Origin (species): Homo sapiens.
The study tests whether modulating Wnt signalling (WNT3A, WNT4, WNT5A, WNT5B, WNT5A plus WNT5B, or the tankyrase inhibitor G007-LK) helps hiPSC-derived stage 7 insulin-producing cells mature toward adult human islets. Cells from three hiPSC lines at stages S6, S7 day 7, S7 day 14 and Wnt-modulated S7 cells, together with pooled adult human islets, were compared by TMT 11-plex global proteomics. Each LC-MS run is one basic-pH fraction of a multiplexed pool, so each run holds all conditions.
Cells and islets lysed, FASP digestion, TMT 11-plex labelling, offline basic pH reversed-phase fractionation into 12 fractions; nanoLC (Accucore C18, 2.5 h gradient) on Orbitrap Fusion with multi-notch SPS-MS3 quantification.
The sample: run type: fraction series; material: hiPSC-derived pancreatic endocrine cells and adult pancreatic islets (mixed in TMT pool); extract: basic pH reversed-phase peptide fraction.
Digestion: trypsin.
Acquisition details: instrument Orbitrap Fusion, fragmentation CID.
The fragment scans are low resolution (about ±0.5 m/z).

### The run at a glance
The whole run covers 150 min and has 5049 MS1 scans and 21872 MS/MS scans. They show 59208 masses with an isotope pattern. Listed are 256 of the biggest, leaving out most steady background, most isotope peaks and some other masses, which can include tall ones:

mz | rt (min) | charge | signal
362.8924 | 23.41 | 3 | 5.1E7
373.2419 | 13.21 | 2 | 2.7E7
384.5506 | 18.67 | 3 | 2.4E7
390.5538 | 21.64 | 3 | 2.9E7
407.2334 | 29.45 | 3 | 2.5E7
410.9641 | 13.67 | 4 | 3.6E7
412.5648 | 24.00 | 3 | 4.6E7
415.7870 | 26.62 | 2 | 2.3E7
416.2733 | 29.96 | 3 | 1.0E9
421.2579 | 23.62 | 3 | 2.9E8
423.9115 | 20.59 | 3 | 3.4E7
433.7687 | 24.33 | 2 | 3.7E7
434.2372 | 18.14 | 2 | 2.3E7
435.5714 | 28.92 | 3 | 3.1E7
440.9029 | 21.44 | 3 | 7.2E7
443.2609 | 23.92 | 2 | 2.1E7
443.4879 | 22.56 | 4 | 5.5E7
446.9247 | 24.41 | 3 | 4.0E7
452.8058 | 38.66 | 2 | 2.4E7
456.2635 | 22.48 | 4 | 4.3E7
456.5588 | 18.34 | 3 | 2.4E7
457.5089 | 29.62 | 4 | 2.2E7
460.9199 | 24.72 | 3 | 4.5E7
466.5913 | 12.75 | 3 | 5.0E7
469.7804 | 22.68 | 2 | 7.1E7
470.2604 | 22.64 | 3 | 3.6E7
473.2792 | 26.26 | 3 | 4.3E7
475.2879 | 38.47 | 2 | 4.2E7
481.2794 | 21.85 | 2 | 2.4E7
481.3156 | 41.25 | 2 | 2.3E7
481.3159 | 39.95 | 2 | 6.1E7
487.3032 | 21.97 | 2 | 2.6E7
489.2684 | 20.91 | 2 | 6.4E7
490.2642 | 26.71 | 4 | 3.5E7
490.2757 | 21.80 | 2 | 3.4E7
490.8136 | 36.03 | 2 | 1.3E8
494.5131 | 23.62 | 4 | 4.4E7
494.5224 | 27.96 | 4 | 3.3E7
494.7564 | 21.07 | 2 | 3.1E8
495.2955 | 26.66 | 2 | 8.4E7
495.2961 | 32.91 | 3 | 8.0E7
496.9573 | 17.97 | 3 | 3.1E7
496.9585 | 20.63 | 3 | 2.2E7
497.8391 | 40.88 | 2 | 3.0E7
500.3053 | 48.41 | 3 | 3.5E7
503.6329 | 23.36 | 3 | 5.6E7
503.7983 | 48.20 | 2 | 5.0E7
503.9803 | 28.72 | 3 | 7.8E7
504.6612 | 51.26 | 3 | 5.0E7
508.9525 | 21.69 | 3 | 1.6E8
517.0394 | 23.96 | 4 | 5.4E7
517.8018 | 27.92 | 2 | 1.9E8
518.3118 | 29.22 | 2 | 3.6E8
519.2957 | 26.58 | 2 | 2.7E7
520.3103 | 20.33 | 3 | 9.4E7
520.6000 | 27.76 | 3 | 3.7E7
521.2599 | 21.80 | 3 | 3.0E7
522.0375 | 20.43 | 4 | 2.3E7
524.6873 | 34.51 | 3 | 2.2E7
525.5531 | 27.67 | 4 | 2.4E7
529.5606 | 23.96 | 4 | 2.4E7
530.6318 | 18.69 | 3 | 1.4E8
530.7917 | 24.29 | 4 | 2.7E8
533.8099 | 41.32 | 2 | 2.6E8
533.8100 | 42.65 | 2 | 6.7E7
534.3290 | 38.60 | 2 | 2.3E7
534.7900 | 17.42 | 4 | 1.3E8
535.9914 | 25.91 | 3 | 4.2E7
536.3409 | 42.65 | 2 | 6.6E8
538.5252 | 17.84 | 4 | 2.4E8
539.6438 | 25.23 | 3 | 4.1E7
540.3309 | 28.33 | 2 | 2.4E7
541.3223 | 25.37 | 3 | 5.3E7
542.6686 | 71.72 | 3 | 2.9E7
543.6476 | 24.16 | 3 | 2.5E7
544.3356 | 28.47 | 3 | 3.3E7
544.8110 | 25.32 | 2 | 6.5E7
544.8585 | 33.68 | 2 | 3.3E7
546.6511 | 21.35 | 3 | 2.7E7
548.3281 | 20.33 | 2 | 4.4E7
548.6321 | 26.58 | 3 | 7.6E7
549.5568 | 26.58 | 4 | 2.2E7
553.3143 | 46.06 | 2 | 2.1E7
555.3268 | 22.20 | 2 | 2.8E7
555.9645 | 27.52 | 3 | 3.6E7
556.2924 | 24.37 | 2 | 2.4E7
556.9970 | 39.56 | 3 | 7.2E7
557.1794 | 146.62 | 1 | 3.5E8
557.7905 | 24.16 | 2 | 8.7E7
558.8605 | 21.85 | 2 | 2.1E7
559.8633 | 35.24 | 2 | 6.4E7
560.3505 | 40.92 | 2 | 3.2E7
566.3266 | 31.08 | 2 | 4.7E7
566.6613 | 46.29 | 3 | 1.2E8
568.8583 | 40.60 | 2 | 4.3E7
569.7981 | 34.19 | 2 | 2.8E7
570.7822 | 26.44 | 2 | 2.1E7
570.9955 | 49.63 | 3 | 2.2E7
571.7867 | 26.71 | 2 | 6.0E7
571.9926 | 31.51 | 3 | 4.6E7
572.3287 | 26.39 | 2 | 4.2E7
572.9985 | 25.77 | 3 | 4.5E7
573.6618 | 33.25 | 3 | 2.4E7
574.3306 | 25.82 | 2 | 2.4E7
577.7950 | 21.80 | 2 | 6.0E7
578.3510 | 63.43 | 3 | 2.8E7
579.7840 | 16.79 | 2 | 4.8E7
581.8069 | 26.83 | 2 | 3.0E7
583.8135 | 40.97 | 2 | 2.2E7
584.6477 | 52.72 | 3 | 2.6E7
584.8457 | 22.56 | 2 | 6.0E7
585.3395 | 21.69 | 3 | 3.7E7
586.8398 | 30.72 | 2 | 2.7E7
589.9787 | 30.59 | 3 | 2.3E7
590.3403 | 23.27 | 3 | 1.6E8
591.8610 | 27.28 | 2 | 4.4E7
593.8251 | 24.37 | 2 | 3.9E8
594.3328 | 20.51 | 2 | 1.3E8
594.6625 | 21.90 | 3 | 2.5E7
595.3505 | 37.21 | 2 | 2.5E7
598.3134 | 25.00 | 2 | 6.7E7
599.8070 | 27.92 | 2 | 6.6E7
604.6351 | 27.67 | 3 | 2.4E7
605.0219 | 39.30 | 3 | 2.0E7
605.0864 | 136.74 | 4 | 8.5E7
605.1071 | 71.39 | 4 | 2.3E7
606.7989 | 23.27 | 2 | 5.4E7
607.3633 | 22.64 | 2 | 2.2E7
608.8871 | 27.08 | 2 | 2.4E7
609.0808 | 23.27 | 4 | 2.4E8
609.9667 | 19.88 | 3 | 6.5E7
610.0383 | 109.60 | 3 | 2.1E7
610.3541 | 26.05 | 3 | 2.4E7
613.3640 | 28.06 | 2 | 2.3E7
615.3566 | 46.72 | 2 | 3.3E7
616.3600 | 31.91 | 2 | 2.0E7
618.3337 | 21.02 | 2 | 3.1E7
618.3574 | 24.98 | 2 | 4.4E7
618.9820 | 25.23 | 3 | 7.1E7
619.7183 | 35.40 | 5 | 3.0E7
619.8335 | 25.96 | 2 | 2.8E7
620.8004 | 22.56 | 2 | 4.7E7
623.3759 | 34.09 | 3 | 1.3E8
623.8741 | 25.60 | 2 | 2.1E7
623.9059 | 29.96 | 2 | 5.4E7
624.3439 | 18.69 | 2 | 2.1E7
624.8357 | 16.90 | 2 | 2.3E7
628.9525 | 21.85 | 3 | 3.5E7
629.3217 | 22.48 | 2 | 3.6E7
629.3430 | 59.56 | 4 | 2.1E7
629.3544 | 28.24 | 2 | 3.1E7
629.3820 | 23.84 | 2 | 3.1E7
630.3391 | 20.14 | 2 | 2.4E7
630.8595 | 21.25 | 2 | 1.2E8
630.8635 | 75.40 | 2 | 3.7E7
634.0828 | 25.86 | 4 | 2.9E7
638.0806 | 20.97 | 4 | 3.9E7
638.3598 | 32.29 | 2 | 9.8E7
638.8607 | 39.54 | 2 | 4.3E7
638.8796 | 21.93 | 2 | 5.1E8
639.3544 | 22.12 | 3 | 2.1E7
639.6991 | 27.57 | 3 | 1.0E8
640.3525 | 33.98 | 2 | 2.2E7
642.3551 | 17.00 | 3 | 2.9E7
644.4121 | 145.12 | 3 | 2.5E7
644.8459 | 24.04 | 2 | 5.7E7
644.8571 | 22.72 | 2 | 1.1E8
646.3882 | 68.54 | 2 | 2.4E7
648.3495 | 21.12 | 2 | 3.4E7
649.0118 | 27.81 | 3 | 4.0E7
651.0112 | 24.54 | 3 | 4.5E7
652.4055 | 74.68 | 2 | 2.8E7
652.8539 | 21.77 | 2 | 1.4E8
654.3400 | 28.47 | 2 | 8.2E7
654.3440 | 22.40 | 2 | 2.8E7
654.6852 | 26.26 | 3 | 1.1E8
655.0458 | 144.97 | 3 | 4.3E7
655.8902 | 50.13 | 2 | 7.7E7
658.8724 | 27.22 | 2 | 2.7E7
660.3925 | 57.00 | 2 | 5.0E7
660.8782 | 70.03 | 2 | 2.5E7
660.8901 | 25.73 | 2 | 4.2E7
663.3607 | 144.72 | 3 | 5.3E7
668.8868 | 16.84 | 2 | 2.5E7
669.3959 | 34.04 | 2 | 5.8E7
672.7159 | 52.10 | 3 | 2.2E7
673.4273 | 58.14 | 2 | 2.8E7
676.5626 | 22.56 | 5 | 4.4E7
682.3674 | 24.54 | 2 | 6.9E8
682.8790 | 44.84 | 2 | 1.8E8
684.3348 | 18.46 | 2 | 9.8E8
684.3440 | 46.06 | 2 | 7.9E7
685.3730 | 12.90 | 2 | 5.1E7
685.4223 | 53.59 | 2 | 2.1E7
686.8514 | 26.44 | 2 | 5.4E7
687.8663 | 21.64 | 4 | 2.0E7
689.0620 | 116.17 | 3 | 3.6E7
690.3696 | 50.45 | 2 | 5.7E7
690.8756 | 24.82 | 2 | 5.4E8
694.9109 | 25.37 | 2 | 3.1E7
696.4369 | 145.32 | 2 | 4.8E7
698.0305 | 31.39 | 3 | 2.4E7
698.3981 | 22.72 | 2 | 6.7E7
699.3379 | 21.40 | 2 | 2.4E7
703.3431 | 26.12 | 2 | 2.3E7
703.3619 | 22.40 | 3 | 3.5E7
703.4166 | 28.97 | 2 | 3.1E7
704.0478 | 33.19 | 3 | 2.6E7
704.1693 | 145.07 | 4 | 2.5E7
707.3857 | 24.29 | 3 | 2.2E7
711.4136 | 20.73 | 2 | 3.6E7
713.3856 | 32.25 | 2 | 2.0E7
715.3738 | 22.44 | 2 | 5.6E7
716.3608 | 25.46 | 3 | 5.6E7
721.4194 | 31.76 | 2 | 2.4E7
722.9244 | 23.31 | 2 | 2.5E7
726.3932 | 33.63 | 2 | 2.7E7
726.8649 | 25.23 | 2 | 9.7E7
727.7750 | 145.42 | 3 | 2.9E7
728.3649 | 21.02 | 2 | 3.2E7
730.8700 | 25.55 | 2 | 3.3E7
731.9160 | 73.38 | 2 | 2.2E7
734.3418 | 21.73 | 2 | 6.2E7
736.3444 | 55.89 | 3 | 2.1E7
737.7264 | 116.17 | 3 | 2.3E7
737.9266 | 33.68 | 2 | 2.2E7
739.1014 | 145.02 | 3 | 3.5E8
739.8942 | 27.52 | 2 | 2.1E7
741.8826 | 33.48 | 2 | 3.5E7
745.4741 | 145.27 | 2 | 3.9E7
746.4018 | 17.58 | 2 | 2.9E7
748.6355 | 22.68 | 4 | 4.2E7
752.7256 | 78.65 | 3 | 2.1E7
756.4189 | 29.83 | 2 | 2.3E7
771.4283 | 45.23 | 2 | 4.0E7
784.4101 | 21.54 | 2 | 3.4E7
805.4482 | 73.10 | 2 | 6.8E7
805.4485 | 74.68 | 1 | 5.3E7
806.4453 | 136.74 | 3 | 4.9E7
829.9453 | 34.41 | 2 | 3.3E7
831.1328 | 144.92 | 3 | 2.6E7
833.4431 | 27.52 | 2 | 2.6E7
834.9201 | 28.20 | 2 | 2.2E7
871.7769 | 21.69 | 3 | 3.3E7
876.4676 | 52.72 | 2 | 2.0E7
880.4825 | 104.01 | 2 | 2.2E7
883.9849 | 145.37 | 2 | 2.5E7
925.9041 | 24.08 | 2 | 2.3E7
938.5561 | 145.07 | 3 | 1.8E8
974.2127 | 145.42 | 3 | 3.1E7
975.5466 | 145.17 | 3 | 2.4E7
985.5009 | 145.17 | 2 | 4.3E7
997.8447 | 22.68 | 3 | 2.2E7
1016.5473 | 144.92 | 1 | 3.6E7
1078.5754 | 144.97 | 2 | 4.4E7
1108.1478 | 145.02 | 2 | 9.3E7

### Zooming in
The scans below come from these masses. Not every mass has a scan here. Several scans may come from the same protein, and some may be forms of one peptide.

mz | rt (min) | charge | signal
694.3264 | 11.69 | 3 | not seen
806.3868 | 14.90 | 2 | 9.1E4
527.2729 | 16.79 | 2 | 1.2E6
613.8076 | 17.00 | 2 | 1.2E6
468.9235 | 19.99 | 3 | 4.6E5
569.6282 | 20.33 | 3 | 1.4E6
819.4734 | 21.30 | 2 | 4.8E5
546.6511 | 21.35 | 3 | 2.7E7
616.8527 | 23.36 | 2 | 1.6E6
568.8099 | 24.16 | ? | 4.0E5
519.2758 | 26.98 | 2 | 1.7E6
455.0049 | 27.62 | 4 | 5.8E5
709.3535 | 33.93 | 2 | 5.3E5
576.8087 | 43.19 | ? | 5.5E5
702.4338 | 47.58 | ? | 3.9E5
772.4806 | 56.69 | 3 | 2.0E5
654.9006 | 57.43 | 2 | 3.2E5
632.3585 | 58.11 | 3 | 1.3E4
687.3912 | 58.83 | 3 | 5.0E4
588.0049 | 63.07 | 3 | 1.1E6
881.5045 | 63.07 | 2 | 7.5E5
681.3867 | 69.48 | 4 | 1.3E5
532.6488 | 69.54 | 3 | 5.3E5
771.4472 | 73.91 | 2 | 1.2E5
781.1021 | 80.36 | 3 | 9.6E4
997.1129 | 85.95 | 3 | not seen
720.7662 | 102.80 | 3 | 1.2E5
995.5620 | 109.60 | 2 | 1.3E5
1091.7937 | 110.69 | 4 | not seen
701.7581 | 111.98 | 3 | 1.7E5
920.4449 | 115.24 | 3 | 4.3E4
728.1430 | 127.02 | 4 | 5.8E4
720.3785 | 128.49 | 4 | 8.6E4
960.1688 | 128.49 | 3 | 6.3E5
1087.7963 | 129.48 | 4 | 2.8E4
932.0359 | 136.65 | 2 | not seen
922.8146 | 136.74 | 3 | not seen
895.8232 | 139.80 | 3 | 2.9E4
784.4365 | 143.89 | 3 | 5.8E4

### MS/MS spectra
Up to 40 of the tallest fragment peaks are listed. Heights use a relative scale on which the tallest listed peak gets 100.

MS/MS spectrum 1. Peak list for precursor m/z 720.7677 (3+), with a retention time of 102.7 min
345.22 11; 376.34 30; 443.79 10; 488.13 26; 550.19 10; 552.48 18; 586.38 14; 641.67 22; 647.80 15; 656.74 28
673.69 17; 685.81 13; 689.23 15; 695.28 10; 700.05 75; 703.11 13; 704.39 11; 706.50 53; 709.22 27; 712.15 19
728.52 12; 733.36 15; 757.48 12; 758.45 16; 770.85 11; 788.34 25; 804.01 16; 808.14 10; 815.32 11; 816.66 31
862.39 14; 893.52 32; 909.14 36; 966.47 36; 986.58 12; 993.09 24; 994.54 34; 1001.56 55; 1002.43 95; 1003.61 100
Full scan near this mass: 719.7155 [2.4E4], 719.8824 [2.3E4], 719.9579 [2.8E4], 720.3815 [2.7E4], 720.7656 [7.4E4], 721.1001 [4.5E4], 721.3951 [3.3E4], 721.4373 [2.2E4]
Annotated peaks: {"345.22": "b1", "376.34": "y1", "488.13": "y4^2", "552.48": "y5^2", "586.38": "b3", "673.69": "y7^2", "733.36": "y2", "788.34": "y9^2", "815.32": "b5"}
Peptide matches:
#1 (tmt)-DLQTQLEELQK(tmt)K(tmt) (prob. 90%)
Protein: Golgin subfamily A member 4 (GOLGA4, Q13439)

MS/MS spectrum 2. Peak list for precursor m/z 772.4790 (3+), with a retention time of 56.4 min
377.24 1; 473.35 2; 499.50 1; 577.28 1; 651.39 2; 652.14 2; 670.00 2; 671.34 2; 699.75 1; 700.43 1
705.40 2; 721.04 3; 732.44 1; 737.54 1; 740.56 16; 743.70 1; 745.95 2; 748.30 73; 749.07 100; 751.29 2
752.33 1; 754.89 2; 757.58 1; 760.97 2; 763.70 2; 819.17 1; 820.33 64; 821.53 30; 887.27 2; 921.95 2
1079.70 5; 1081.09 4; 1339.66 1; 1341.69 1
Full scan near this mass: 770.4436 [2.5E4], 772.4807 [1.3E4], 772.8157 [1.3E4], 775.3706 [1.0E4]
Annotated peaks: {"473.35": "y2", "748.30": "y7^2", "820.33": "b5", "821.53": "b5 13C"}
Peptide matches:
#1 (tmt)-FSLQDPPNK(tmt)K(tmt)PK(tmt) (prob. 99%)
Protein: UDP-glucose 6-dehydrogenase (UGDH, O60701)

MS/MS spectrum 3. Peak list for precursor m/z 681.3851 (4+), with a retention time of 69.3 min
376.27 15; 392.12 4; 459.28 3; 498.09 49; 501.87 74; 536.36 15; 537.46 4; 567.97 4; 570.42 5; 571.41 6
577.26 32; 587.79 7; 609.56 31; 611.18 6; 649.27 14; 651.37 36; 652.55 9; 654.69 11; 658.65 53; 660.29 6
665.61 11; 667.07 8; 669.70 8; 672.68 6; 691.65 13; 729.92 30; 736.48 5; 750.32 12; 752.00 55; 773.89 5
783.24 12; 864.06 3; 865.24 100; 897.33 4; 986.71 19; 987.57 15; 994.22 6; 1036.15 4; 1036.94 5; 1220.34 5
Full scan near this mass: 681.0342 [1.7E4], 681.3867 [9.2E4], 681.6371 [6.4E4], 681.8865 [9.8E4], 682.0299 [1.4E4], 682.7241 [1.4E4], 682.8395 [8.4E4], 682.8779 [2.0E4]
Annotated peaks: {"376.27": "y1", "498.09": "y6^2", "501.87": "b7^3", "536.36": "y2", "537.46": "y2 13C", "577.26": "b9^3", "609.56": "b10^3", "651.37": "y3", "652.55": "y3 13C", "658.65": "b11^3", "691.65": "b12^3", "729.92": "b13^3", "750.32": "y4", "752.00": "b7^2", "783.24": "b14^3", "865.24": "b9^2"}
Peptide matches:
#1 (tmt)-K(tmt)K(tmt)NDTLDPEPFVDC(cam)K(tmt) (prob. 99%)
Protein: CREB-binding protein (CREBBP, Q92793)

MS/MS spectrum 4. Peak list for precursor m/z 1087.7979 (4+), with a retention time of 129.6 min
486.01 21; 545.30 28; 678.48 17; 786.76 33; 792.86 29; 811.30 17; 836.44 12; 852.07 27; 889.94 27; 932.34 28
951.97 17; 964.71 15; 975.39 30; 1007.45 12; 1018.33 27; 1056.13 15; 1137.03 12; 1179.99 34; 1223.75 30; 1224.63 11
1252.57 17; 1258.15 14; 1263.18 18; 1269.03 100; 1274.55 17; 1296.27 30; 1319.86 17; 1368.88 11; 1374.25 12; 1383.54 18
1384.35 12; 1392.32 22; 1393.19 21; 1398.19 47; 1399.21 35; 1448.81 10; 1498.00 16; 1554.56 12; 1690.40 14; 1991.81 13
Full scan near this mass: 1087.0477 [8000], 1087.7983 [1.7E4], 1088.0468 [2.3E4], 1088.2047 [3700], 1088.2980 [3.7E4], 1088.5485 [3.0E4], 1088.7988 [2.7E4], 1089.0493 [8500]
Annotated peaks: {"486.01": "b7^2", "545.30": "b3", "678.48": "b10^2", "786.76": "b17^3", "792.86": "b12^2", "811.30": "y7", "852.07": "b19^3", "932.34": "b21^3", "951.97": "b15^2", "975.39": "b22^3", "1018.33": "b23^3", "1056.13": "b24^3", "1137.03": "b26^3", "1179.99": "b27^3", "1223.75": "y19^2", "1258.15": "b29^3", "1269.03": "y31^3 or b19-NH3^2", "1274.55": "y20^2", "1296.27": "y11", "1374.25": "y22-H2O^2", "1383.54": "y22^2", "1392.32": "b33^3", "1398.19": "b21^2", "1554.56": "y13", "1991.81": "y17"}
Peptide matches:
#1 (tmt)-GEEPRGDEQQVESMTPK(tmt)PVLQEENNQESFIAFAR (prob. 99%)
Protein: Elongation factor-like GTPase 1 (EFL1, Q7Z2Z2)

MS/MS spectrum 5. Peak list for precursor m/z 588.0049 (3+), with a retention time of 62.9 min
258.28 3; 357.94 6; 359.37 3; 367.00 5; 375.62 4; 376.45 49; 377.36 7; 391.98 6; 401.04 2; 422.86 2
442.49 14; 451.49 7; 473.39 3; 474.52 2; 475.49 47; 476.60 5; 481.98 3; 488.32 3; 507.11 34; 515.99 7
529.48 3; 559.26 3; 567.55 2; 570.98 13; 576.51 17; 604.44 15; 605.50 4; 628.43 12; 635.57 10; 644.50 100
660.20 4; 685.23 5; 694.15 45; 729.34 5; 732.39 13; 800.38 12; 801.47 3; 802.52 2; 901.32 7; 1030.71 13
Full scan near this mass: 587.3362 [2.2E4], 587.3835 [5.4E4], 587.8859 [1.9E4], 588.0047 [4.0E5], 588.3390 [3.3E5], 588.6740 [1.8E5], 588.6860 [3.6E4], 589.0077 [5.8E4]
Annotated peaks: {"367.00": "y4^2", "376.45": "y1", "377.36": "y1 13C", "401.04": "b6^2", "442.49": "b7-H2O^2", "451.49": "b7^2", "475.49": "y2", "476.60": "y2 13C", "481.98": "y6^2", "507.11": "b8-H2O^2", "515.99": "b8^2", "529.48": "b3", "570.98": "b9-H2O^2", "604.44": "y3", "605.50": "y3 13C", "628.43": "b4", "635.57": "b10-H2O^2", "644.50": "b10^2", "694.15": "b11^2", "729.34": "b5", "732.39": "y4", "800.38": "b6", "801.47": "b6 13C", "1030.71": "b8"}
Peptide matches:
#1 (tmt)-EGIVTATEQEVK(tmt) (prob. 99%)
Protein: Heat shock protein 75 kDa, mitochondrial (TRAP1, Q12931)

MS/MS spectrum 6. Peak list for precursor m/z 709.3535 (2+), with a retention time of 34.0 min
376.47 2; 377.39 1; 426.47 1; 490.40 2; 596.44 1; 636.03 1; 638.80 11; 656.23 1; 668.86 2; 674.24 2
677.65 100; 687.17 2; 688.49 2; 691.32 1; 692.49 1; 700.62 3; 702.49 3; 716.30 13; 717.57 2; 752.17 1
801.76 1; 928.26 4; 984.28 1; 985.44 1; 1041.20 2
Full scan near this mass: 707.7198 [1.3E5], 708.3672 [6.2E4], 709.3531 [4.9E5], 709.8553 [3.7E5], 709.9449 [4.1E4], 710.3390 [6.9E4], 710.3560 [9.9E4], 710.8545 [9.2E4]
Annotated peaks: {"700.62": "precursor-H2O^2", "702.49": "b4", "716.30": "y5", "928.26": "y7"}
Peptide matches:
#1 (tmt)-M(ox)LPDYYNTR (prob. 90%)
Protein: TBC1 domain family member 9B (TBC1D9B, Q66K14) (or a close relative)

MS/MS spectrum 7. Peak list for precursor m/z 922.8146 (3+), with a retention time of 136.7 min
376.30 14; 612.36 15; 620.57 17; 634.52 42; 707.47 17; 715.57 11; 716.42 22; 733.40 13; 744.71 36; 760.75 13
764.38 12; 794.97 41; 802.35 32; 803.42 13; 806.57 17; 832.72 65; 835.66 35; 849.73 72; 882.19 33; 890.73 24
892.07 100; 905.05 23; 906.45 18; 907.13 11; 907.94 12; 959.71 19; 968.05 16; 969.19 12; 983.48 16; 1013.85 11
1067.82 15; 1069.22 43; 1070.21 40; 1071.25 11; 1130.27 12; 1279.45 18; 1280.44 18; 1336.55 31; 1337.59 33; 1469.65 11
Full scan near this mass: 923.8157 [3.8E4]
Annotated peaks: {"634.52": "b9^2", "733.40": "b4", "744.71": "b11^2", "802.35": "y7", "803.42": "y7 13C", "849.73": "b13^2", "968.05": "y18^2", "983.48": "b16^2", "1069.22": "y10", "1130.27": "b8", "1279.45": "y12", "1280.44": "y12 13C", "1336.55": "y13", "1337.59": "y13 13C", "1469.65": "b11-H2O"}
Peptide matches:
#1 (tmt)-EC(cam)TIVPSNHYGPIPGIPVGSTWR (prob. 90%)
Protein: E3 ubiquitin-protein ligase UHRF2 (UHRF2, Q96PU4)

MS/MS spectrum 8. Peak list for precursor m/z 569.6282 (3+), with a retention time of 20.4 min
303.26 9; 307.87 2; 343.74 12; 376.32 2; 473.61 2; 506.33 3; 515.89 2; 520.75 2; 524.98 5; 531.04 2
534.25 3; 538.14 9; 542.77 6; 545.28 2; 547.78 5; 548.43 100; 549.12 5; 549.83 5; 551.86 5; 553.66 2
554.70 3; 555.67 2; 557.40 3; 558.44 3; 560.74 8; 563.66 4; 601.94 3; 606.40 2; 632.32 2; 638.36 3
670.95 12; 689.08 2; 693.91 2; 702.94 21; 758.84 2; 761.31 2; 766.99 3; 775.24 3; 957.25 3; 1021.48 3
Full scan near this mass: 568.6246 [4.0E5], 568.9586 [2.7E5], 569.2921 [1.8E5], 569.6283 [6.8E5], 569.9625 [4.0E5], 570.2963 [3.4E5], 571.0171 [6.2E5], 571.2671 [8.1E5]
Annotated peaks: {"303.26": "y2", "343.74": "b4^2", "538.14": "b7^2", "545.28": "y4", "632.32": "y5", "638.36": "b9^2", "702.94": "b10^2", "761.31": "y6", "766.99": "b11^2", "1021.48": "y8"}
Peptide matches:
#1 (tmt)-RQGDLM(ox)ESLEQR (prob. 99%)
Protein: Inhibitor of nuclear factor kappa-B kinase subunit alpha (CHUK, O15111)

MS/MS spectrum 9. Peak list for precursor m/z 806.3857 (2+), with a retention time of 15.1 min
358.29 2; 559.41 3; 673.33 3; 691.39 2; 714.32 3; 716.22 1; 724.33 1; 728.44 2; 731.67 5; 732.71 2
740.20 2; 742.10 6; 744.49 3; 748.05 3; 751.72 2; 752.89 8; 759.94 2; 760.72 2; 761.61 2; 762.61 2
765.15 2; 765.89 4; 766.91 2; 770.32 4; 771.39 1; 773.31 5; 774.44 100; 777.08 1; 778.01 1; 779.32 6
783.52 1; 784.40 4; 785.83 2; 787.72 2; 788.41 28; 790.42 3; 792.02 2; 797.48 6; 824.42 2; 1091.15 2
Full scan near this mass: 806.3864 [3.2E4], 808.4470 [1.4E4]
Annotated peaks: {"714.32": "b4-H2O", "779.32": "y6", "797.48": "precursor-H2O^2"}
Peptide matches:
#1 (tmt)-QLTC(cam)TEEM(ox)AQR (prob. 90%)
Protein: Na(+)/H(+) exchange regulatory cofactor NHE-RF2 (NHERF2, Q15599)

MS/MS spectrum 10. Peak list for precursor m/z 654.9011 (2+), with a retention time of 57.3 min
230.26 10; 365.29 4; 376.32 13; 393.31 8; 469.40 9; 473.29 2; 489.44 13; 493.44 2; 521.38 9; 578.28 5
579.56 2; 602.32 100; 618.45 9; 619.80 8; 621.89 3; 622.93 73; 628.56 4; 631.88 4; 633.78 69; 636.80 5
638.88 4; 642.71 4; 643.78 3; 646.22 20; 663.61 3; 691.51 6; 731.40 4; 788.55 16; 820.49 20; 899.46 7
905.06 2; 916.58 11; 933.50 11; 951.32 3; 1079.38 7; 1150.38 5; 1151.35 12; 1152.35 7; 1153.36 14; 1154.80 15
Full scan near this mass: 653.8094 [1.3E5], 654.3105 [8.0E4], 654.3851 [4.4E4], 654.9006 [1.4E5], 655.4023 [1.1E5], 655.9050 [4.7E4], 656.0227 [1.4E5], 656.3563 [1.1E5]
Annotated peaks: {"365.29": "a1", "376.32": "y1", "393.31": "b1", "489.44": "y2", "493.44": "a2", "521.38": "b2", "578.28": "b3", "618.45": "y3", "646.22": "precursor-H2O^2", "691.51": "b4", "731.40": "y4", "788.55": "y5", "820.49": "b5", "916.58": "y6", "933.50": "b6"}
Peptide matches:
#1 (tmt)-YQGLEIK(tmt) (prob. 99%)
Protein: Targeting protein for Xklp2 (TPX2, Q9ULW0)

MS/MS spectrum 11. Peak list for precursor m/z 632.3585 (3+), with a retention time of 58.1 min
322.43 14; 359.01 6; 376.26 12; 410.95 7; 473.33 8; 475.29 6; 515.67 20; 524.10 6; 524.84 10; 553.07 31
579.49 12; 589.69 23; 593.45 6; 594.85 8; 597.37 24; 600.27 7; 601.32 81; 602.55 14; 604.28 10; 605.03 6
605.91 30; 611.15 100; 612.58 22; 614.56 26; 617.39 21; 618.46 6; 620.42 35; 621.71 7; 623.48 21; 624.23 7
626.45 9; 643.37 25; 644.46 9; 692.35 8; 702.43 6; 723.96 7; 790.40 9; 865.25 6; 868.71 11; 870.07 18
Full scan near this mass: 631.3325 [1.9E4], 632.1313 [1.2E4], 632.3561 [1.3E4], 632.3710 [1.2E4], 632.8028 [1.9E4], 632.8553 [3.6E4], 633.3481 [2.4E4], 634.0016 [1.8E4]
Annotated peaks: none
Peptide matches: unknown

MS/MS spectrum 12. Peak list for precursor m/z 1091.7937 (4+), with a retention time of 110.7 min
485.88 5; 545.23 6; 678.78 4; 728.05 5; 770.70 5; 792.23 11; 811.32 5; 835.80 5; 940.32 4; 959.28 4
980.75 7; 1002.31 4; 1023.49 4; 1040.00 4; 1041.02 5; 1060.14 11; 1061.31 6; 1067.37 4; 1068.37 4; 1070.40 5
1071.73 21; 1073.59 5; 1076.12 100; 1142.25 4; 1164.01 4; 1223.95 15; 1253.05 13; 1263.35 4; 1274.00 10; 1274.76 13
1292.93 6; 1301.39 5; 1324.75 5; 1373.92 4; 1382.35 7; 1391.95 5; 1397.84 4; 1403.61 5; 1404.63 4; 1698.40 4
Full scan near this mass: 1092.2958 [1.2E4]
Against scan 4, the neutral mass is about 15.98 Da heavier. The peaks in common include that scan's b3, b7^2, y7 and y19^2.
Annotated peaks: {"485.88": "b7^2", "545.23": "b3", "728.05": "b11^2", "811.32": "y7", "835.80": "b13^2", "940.32": "y8", "1068.37": "y9", "1223.95": "y19^2", "1274.00": "y20^2 or y31^3", "1382.35": "y22-H2O^2"}
Peptide matches:
#1 (tmt)-GEEPRGDEQQVESM(ox)TPK(tmt)PVLQEENNQESFIAFAR (prob. 99%)
Protein: Elongation factor-like GTPase 1 (EFL1, Q7Z2Z2)

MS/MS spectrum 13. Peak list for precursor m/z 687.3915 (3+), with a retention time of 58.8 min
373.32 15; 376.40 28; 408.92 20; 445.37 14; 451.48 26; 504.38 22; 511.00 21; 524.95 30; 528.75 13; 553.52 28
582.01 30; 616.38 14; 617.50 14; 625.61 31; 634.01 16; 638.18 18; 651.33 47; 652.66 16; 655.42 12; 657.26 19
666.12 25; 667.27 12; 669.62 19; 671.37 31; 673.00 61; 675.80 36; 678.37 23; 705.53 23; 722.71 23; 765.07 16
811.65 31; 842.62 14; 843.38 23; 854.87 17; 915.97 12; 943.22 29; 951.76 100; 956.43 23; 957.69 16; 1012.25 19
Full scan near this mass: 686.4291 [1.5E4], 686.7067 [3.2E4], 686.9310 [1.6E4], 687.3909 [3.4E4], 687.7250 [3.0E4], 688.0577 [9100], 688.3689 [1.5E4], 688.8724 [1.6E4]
Annotated peaks: {"373.32": "b3^2", "376.40": "y1", "451.48": "b5^2", "504.38": "y2", "524.95": "b6^2", "553.52": "b7^2", "582.01": "b8^2", "625.61": "b9^2", "651.33": "y3", "705.53": "b10^2", "811.65": "y4", "843.38": "b12^2"}
Peptide matches:
#1 (tmt)-K(tmt)ASVGFGGSC(cam)FQK(tmt) (prob. 99%)
Protein: UDP-glucose 6-dehydrogenase (UGDH, O60701)

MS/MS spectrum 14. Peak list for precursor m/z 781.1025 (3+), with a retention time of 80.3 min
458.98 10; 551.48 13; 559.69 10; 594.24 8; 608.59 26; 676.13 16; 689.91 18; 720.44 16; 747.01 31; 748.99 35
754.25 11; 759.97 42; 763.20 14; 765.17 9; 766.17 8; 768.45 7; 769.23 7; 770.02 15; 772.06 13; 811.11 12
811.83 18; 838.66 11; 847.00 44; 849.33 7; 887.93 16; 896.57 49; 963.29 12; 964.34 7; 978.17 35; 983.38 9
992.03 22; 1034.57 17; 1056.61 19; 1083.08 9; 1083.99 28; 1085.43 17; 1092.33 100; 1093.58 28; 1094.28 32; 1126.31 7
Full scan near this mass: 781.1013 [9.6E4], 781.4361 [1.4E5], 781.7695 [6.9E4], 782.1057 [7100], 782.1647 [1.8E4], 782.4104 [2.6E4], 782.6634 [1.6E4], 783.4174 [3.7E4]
Annotated peaks: {"458.98": "b4^2", "551.48": "b6^2", "608.59": "b7^2", "689.91": "b8^2", "720.44": "y6", "747.01": "b9^2", "811.83": "b10^2", "847.00": "b11^2", "849.33": "y7", "896.57": "b12^2", "978.17": "b13^2", "992.03": "y15^2", "1034.57": "b14^2", "1083.99": "b15^2"}
Peptide matches:
#1 (tmt)-ESLK(tmt)ANNYNEAVYLVR (prob. 99%)
Protein: Nuclear cap-binding protein subunit 1 (NCBP1, Q09161)

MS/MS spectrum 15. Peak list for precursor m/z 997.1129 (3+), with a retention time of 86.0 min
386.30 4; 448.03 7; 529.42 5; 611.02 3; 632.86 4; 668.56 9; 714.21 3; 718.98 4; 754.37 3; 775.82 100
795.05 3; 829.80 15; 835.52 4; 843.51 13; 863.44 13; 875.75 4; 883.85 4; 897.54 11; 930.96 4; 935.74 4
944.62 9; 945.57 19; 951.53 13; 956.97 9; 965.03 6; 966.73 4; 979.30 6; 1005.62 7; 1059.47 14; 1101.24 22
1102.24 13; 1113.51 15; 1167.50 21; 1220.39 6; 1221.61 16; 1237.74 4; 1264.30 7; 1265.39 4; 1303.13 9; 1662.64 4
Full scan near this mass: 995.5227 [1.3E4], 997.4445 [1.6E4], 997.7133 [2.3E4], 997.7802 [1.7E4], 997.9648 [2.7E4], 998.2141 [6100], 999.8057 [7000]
Annotated peaks: {"529.42": "b7^2", "632.86": "y10^2", "668.56": "b9^2", "718.98": "b10^2", "863.44": "b12^2", "935.74": "b13-H2O^2", "944.62": "b13^2", "966.73": "y15^2", "1101.24": "y9", "1102.24": "y9 13C", "1220.39": "b8", "1264.30": "y10", "1265.39": "y10 13C"}
Peptide matches:
#1 (tmt)-IVHSLDYYN(deam)TC(cam)EYPNEDEMPNR (prob. 80%)
Protein: Serrate RNA effector molecule homolog (SRRT, Q9BXP5), if the peptide is right

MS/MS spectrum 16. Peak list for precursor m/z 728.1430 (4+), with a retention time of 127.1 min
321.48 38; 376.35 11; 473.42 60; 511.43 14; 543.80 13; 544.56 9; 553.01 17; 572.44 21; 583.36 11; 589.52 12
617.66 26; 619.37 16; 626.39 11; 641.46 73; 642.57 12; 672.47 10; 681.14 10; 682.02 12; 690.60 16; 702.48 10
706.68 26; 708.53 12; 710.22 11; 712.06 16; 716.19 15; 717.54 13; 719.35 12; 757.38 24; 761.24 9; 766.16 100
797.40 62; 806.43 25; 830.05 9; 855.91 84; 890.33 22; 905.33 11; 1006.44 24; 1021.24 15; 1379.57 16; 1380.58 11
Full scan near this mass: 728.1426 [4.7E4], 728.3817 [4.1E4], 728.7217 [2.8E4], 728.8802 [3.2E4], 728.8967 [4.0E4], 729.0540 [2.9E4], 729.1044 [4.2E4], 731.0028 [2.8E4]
Annotated peaks: {"321.48": "y4^2", "376.35": "y1", "619.37": "b3", "626.39": "b9^2", "641.46": "y4", "642.57": "y4 13C", "708.53": "y11-H2O^2", "716.19": "b4", "717.54": "y11^2", "766.16": "y12^2", "830.05": "y13^2", "1021.24": "b7", "1379.57": "b10", "1380.58": "b10 13C"}
Peptide matches:
#1 (tmt)-FELPM(ox)GTTEQPPLPQQTQPPAK(tmt) (prob. 90%)
Protein: Cleavage and polyadenylation specificity factor subunit 4 (CPSF4, O95639)

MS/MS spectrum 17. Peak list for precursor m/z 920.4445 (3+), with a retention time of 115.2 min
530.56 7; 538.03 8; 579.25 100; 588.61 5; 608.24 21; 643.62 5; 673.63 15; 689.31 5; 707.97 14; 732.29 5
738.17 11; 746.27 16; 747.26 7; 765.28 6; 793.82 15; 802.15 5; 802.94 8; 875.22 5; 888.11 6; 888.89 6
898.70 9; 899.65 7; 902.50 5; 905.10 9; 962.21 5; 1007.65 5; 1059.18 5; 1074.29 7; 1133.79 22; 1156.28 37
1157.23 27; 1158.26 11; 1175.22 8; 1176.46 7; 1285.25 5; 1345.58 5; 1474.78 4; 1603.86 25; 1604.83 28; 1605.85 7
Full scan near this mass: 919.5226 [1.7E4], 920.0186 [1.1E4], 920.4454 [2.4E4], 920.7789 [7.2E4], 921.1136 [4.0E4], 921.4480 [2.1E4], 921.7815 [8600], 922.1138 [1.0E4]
Annotated peaks: {"579.25": "y11^2 or b9-H2O^2", "643.62": "y12^2", "689.31": "y6", "707.97": "y13^2", "732.29": "b5", "738.17": "b12^2", "746.27": "y7", "747.26": "y7 13C", "793.82": "b13-H2O^2 or b13-NH3^2", "802.15": "b13^2", "875.22": "y8", "962.21": "y9", "1059.18": "y10", "1074.29": "b8", "1156.28": "y11", "1157.23": "y11 13C", "1175.22": "b9", "1285.25": "y12", "1345.58": "b11", "1474.78": "b12"}
Peptide matches:
#1 (tmt)-GC(cam)VSVDNLTGLEEPPSEGPGSC(cam)LR (prob. 99%)
Protein: NUAK family SNF1-like kinase 2 (NUAK2, Q9H093)

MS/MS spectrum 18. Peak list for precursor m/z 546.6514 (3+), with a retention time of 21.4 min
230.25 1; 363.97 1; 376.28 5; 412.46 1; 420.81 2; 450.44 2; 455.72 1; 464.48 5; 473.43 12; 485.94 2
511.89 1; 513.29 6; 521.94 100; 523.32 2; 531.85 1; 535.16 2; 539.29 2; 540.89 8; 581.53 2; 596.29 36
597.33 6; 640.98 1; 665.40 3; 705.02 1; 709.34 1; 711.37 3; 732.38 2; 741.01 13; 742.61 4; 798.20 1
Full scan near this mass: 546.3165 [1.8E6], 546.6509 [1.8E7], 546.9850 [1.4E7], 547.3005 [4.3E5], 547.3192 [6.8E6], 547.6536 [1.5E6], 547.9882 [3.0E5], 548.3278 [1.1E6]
Annotated peaks: {"376.28": "y1", "464.48": "b6^2", "521.94": "b7^2", "596.29": "y3", "597.33": "y3 13C", "711.37": "y4"}
Peptide matches:
#1 (tmt)-RIVQNSN(deam)GYK(tmt) (prob. 99%)
Protein: UDP-glucose 6-dehydrogenase (UGDH, O60701)

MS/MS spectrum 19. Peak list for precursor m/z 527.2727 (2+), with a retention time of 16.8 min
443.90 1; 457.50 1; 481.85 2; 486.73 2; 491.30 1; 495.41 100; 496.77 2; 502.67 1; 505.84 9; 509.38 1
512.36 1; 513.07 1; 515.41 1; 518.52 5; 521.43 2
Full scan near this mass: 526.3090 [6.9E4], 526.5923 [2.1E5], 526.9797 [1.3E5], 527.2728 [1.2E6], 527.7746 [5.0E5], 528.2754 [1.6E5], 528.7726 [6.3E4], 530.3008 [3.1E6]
Annotated peaks: {"518.52": "precursor-H2O^2"}
Peptide matches:
#1 (tmt)-NLGM(ox)SMR (prob. 30%)
#2 (tmt)-NLGMSM(ox)R (prob. 30%)
Too few site-determining ions to place the modification firmly.
Protein: Zinc finger matrin-type protein 2 (ZMAT2, Q96NC0), if the peptide is right

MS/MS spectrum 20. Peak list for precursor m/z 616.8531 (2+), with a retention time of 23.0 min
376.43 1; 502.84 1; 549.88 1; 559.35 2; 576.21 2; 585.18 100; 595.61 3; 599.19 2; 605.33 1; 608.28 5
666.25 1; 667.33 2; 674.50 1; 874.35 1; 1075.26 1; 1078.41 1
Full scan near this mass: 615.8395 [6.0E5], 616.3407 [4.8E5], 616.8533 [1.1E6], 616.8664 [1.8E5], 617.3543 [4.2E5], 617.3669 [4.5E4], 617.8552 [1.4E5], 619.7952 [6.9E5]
Annotated peaks: none
Peptide matches:
#1 (tmt)-LQQAQLM(ox)R (prob. 60%)
Protein: CREB-binding protein (CREBBP, Q92793), if the peptide is right

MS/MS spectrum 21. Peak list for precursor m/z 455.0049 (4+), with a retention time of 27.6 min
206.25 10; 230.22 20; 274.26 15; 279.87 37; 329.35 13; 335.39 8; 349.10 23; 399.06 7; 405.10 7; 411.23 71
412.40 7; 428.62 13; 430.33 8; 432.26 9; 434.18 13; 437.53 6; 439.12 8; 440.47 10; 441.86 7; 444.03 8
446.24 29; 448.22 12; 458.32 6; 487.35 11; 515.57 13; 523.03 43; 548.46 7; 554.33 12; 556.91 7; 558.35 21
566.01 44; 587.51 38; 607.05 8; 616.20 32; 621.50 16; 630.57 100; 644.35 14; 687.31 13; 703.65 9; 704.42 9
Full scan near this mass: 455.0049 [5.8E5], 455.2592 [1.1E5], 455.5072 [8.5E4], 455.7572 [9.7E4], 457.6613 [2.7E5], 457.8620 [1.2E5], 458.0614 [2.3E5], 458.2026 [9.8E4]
Annotated peaks: {"206.25": "y3^2", "274.26": "y2", "279.87": "y4^2", "329.35": "b1", "335.39": "y5-H2O^2", "349.10": "y6^3", "411.23": "y3", "412.40": "y3 13C", "430.33": "a2", "458.32": "b2", "515.57": "b9^3", "523.03": "y6^2", "556.91": "b6-H2O^2", "558.35": "y4", "566.01": "b6^2", "587.51": "y7^2", "607.05": "y8-H2O^2", "616.20": "y8^2", "621.50": "b7-H2O^2", "630.57": "b7^2", "644.35": "b4", "687.31": "y5"}
Peptide matches:
#1 (tmt)-VEEGEK(tmt)EFHVR (prob. 99%)
Protein: Platelet-activating factor acetylhydrolase 2, cytoplasmic (PAFAH2, Q99487)

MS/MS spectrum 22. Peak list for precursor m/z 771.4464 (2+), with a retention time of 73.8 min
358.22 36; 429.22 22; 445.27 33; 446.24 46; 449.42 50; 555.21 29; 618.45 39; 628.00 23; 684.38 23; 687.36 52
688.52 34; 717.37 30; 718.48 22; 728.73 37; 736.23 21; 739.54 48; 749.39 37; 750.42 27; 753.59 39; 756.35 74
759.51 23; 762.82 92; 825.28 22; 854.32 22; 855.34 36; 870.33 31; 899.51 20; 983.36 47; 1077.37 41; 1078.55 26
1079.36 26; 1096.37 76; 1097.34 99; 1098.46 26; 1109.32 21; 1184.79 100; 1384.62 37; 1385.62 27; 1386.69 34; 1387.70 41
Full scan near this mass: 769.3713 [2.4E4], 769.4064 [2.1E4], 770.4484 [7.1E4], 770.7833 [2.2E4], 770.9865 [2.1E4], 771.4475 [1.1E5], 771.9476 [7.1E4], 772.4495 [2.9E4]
Annotated peaks: {"358.22": "b1", "429.22": "y4-NH3", "445.27": "b2", "446.24": "y4", "756.35": "b5", "870.33": "b6", "899.51": "y8", "983.36": "b7", "1097.34": "y10", "1098.46": "y10 13C", "1184.79": "y11"}
Peptide matches:
#1 (tmt)-QSPTLNLLPSSR (prob. 99%)
Protein: Ubinuclein-2 (UBN2, Q6ZU65)

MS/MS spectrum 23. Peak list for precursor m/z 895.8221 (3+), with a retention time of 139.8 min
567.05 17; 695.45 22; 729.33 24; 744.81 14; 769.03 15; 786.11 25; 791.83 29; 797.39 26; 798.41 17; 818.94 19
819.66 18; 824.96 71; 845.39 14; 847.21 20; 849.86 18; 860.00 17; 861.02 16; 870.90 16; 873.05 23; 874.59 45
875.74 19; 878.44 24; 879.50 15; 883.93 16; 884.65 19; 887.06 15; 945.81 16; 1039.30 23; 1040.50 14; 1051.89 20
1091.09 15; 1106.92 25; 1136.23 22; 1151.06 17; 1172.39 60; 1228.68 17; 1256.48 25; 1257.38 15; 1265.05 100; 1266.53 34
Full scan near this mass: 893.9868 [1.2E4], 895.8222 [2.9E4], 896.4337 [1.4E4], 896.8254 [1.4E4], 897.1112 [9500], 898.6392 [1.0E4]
Annotated peaks: {"567.05": "y9^2", "695.45": "y11^2", "797.39": "b5", "798.41": "b5 13C", "1051.89": "y17^2", "1151.06": "b17^2", "1172.39": "y19^2", "1256.48": "b19^2"}
Peptide matches:
#1 (tmt)-LLQNVLEQEQEQVLYSRPNR (prob. 90%)
Protein: Nesprin-1 (SYNE1, Q8NF91)

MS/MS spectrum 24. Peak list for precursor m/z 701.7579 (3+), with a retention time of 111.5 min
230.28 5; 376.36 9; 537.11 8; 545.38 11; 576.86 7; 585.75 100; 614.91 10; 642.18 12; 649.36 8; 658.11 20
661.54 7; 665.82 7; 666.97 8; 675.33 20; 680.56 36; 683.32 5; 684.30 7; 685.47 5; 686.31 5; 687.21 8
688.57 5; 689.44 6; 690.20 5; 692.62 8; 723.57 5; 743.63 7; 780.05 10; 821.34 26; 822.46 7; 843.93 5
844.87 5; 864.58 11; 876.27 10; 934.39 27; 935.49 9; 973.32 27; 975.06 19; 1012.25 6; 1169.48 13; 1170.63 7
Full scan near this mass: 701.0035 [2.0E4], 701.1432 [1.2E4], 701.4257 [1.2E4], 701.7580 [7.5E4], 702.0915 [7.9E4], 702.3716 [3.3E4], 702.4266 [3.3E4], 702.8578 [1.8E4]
Annotated peaks: {"376.36": "y1", "537.11": "y5^2", "545.38": "b2", "585.75": "y6^2", "642.18": "y7^2", "658.11": "b3", "723.57": "y8^2", "743.63": "b8^2", "780.05": "y9^2", "821.34": "b4", "822.46": "b4 13C", "844.87": "y10^2", "864.58": "b10^2", "934.39": "b5", "935.49": "b5 13C", "1169.48": "y6", "1170.63": "y6 13C"}
Peptide matches:
#1 (tmt)-WELYIPPK(tmt)QNK(tmt) (prob. 99%)
Protein: 1,4-alpha-glucan-branching enzyme (GBE1, Q04446)

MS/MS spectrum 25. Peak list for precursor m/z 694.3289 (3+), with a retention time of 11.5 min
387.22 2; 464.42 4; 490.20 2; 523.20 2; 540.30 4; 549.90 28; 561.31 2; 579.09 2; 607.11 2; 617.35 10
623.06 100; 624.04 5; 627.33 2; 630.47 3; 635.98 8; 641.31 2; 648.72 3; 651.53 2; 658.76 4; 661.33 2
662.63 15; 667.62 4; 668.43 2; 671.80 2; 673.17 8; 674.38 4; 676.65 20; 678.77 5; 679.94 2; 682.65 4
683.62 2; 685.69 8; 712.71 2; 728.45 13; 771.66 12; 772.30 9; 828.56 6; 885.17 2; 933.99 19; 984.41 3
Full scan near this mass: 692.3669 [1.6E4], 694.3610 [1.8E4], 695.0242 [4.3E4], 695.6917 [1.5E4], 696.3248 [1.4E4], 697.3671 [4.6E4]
Annotated peaks: none
Peptide matches: no confident match

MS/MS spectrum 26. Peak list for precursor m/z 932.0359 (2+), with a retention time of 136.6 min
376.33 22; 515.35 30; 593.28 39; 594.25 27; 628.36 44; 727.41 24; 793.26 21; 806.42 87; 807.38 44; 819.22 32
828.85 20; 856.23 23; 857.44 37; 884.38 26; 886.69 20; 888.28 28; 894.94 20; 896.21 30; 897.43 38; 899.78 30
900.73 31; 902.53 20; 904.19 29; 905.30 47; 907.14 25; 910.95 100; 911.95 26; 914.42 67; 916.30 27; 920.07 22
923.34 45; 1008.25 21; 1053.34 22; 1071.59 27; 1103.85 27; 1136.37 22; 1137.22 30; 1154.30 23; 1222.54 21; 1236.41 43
Annotated peaks: {"376.33": "y1", "515.35": "b3", "593.28": "y3", "628.36": "b4", "727.41": "b5", "793.26": "y5", "856.23": "b6", "923.34": "precursor-H2O^2", "1136.37": "y8"}
Peptide matches:
#1 (tmt)-DGLIVETLTVGC(cam)K(tmt) (prob. 99%)
Protein: Zinc finger MYND domain-containing protein 11 (ZMYND11, Q15326)

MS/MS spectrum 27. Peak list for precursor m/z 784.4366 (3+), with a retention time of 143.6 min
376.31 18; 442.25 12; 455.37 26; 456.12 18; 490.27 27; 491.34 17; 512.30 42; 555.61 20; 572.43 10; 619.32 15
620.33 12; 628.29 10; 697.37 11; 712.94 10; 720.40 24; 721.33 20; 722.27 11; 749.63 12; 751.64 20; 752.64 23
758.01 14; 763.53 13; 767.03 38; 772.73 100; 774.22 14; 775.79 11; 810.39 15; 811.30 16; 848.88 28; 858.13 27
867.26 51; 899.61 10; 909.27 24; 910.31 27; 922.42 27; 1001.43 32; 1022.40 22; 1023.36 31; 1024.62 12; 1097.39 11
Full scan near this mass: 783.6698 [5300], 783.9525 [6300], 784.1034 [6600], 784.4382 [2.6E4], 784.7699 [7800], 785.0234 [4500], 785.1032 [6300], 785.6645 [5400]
Annotated peaks: {"376.31": "y1", "442.25": "b2", "490.27": "y2", "512.30": "b8^2", "555.61": "b9^2", "619.32": "y3", "697.37": "b5", "720.40": "y4", "810.39": "b6"}
Peptide matches:
#1 (tmt)-VLPASLVISDDYQTENK(tmt) with an M+1 precursor (prob. 90%)
Protein: TELO2-interacting protein 2 (TTI2, Q6NXR4)

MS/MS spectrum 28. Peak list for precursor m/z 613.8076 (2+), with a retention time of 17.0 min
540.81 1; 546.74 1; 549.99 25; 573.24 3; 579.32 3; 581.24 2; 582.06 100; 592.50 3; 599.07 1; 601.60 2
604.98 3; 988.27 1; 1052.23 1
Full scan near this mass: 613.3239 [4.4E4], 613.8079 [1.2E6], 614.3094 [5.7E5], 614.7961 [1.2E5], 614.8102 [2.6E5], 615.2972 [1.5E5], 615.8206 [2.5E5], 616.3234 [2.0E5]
Annotated peaks: {"549.99": "y4", "604.98": "precursor-H2O^2"}
Peptide matches:
#1 (tmt)-SM(ox)VNLM(ox)DR (prob. 90%)
Protein: Calpain-1 catalytic subunit (CAPN1, P07384)

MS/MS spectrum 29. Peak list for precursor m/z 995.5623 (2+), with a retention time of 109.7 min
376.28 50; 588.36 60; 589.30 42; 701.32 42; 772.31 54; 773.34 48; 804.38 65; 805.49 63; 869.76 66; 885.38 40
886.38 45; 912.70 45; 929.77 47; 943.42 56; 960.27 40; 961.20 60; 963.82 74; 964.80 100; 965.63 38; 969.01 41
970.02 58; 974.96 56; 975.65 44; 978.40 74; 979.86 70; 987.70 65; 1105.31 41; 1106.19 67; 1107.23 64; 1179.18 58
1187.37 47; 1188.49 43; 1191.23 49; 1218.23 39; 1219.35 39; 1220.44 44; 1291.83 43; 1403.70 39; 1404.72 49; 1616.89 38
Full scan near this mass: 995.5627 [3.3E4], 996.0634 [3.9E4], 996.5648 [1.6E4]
Annotated peaks: {"376.28": "y1", "588.36": "y3 or b4", "701.32": "b5", "772.31": "b6", "804.38": "y5", "885.38": "b7", "1105.31": "y8"}
Peptide matches:
#1 (tmt)-ASAELALGEN(deam)SEVLK(tmt) (prob. 30%)
Protein: Aspartate aminotransferase, mitochondrial (GOT2, P00505), if the peptide is right

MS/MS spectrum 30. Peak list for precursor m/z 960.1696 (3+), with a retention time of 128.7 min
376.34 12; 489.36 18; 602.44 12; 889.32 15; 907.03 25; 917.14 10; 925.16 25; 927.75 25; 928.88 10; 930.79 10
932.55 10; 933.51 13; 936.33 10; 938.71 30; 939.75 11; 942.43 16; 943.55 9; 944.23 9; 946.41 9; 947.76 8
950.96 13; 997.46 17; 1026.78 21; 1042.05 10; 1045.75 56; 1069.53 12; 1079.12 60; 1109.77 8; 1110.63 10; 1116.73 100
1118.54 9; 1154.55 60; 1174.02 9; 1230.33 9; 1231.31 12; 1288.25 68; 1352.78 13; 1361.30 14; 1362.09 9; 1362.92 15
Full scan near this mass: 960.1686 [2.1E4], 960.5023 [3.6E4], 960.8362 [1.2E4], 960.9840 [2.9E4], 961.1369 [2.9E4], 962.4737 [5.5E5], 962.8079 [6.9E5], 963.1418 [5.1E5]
Annotated peaks: {"889.32": "b11^2", "925.16": "b12^2", "944.23": "y14-H2O^2", "1045.75": "b14^2", "1109.77": "b15^2", "1116.73": "y17^2", "1174.02": "b16^2", "1288.25": "b18^2", "1352.78": "b19^2"}
Peptide matches:
#1 (tmt)-EQC(cam)TLLTSEK(tmt)EALQEQLDER (prob. 98%)
Protein: Golgin subfamily A member 4 (GOLGA4, Q13439)

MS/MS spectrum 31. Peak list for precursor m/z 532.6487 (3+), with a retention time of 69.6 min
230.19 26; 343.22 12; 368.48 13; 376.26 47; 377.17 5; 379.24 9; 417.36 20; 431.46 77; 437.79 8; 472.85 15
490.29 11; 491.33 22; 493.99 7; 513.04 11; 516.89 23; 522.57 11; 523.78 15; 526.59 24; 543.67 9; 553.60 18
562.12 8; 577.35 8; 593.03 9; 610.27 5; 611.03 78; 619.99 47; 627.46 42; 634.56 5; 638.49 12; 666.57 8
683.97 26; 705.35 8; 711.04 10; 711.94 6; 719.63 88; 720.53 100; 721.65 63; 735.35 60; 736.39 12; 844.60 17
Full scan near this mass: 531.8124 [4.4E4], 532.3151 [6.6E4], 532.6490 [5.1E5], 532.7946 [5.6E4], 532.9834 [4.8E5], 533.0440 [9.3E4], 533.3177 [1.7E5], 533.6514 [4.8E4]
Annotated peaks: {"343.22": "b1", "368.48": "y4^2", "376.26": "y1", "377.17": "y1 13C", "431.46": "b5^2", "490.29": "b2", "491.33": "y2", "526.59": "precursor-H2O^3", "553.60": "b7^2 or y7^2", "577.35": "b3", "611.03": "b8^2", "627.46": "y8^2", "638.49": "y3", "705.35": "b4", "735.35": "y4", "736.39": "y4 13C"}
Peptide matches:
#1 (tmt)-IFSQRPFDK(tmt) (prob. 99%)
Protein: CCAAT/enhancer-binding protein zeta (CEBPZ, Q03701)

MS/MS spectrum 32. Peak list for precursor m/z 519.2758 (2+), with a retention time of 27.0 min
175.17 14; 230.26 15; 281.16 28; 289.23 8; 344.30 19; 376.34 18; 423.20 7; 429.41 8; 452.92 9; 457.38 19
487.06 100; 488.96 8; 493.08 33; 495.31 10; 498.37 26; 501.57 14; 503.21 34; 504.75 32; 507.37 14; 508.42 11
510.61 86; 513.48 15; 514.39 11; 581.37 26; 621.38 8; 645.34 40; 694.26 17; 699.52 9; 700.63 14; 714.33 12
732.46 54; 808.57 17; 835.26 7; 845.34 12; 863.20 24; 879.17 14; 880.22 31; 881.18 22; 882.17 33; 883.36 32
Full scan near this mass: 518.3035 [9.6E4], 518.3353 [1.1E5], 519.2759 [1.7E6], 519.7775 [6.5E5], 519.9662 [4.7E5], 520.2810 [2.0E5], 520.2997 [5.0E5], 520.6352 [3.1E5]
Annotated peaks: {"175.17": "y1", "289.23": "y2-NH3", "344.30": "b1", "429.41": "a2", "457.38": "b2", "510.61": "precursor-H2O^2", "581.37": "y5", "645.34": "b4", "694.26": "y6", "714.33": "b5-H2O", "732.46": "b5", "845.34": "b6-H2O"}
Peptide matches:
#1 (tmt)-NLGMSMR (prob. 99%)
Protein: Zinc finger matrin-type protein 2 (ZMAT2, Q96NC0)

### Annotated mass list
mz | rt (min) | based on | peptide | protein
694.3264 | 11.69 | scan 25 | unknown | -
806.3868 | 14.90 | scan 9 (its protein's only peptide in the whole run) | (tmt)-QLTC(cam)TEEM(ox)AQR | NHERF2 (rests on one peptide)
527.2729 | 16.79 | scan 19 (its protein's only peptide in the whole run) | (tmt)-NLGM(ox)SMR (only a guess) | ZMAT2, if the peptide is right (rests on one peptide)
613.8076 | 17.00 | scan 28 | (tmt)-SM(ox)VNLM(ox)DR | CAPN1
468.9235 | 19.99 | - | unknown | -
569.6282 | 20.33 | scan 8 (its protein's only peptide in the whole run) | (tmt)-RQGDLM(ox)ESLEQR | CHUK (rests on one peptide)
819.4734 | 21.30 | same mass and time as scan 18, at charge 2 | (tmt)-RIVQNSN(deam)GYK(tmt) | UGDH
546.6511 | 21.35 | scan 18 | (tmt)-RIVQNSN(deam)GYK(tmt) | UGDH
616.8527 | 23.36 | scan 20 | (tmt)-LQQAQLM(ox)R (uncertain) | CREBBP, if the peptide is right
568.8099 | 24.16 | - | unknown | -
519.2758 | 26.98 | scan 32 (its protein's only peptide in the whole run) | (tmt)-NLGMSMR | ZMAT2 (rests on one peptide)
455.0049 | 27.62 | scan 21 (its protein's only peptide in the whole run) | (tmt)-VEEGEK(tmt)EFHVR | PAFAH2 (rests on one peptide)
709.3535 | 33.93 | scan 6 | (tmt)-M(ox)LPDYYNTR | TBC1D9B (or a close relative)
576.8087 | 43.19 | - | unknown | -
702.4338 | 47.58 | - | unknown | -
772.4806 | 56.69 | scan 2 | (tmt)-FSLQDPPNK(tmt)K(tmt)PK(tmt) | UGDH
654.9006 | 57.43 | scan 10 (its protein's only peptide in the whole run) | (tmt)-YQGLEIK(tmt) | TPX2 (rests on one peptide)
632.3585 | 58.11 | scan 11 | unknown | -
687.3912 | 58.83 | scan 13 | (tmt)-K(tmt)ASVGFGGSC(cam)FQK(tmt) | UGDH
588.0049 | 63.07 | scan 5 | (tmt)-EGIVTATEQEVK(tmt) | TRAP1
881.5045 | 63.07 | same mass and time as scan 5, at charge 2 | (tmt)-EGIVTATEQEVK(tmt) | TRAP1
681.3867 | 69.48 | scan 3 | (tmt)-K(tmt)K(tmt)NDTLDPEPFVDC(cam)K(tmt) | CREBBP
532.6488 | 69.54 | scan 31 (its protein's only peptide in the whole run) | (tmt)-IFSQRPFDK(tmt) | CEBPZ (rests on one peptide)
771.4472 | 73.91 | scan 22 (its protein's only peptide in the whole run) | (tmt)-QSPTLNLLPSSR | UBN2 (rests on one peptide)
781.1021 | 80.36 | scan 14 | (tmt)-ESLK(tmt)ANNYNEAVYLVR | NCBP1
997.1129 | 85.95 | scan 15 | (tmt)-IVHSLDYYN(deam)TC(cam)EYPNEDEMPNR (uncertain) | SRRT, if the peptide is right
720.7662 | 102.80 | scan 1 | (tmt)-DLQTQLEELQK(tmt)K(tmt) | GOLGA4
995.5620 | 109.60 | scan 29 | (tmt)-ASAELALGEN(deam)SEVLK(tmt) (only a guess) | GOT2, if the peptide is right
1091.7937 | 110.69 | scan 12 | (tmt)-GEEPRGDEQQVESM(ox)TPK(tmt)PVLQEENNQESFIAFAR | EFL1
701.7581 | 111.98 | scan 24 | (tmt)-WELYIPPK(tmt)QNK(tmt) | GBE1
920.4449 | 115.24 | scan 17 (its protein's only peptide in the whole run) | (tmt)-GC(cam)VSVDNLTGLEEPPSEGPGSC(cam)LR | NUAK2 (rests on one peptide)
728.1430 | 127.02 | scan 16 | (tmt)-FELPM(ox)GTTEQPPLPQQTQPPAK(tmt) | CPSF4
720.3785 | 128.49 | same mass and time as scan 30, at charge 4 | (tmt)-EQC(cam)TLLTSEK(tmt)EALQEQLDER | GOLGA4
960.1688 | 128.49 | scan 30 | (tmt)-EQC(cam)TLLTSEK(tmt)EALQEQLDER | GOLGA4
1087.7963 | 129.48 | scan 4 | (tmt)-GEEPRGDEQQVESMTPK(tmt)PVLQEENNQESFIAFAR | EFL1
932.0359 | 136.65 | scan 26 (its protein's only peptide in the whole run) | (tmt)-DGLIVETLTVGC(cam)K(tmt) | ZMYND11 (rests on one peptide)
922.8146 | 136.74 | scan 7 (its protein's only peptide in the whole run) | (tmt)-EC(cam)TIVPSNHYGPIPGIPVGSTWR | UHRF2 (rests on one peptide)
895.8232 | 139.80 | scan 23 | (tmt)-LLQNVLEQEQEQVLYSRPNR | SYNE1
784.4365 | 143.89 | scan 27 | (tmt)-VLPASLVISDDYQTENK(tmt) with an M+1 precursor | TTI2

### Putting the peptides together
- Scans 1 and 30: 2 peptides of Golgin subfamily A member 4 (GOLGA4, Q13439). These scans cover residues 307-326 and 2076-2087 of its 2230 residues.
- Scans 2, 13 and 18: 3 peptides of UDP-glucose 6-dehydrogenase (UGDH, O60701). These scans cover residues 115-124, 267-279 and 482-493 of its 494 residues.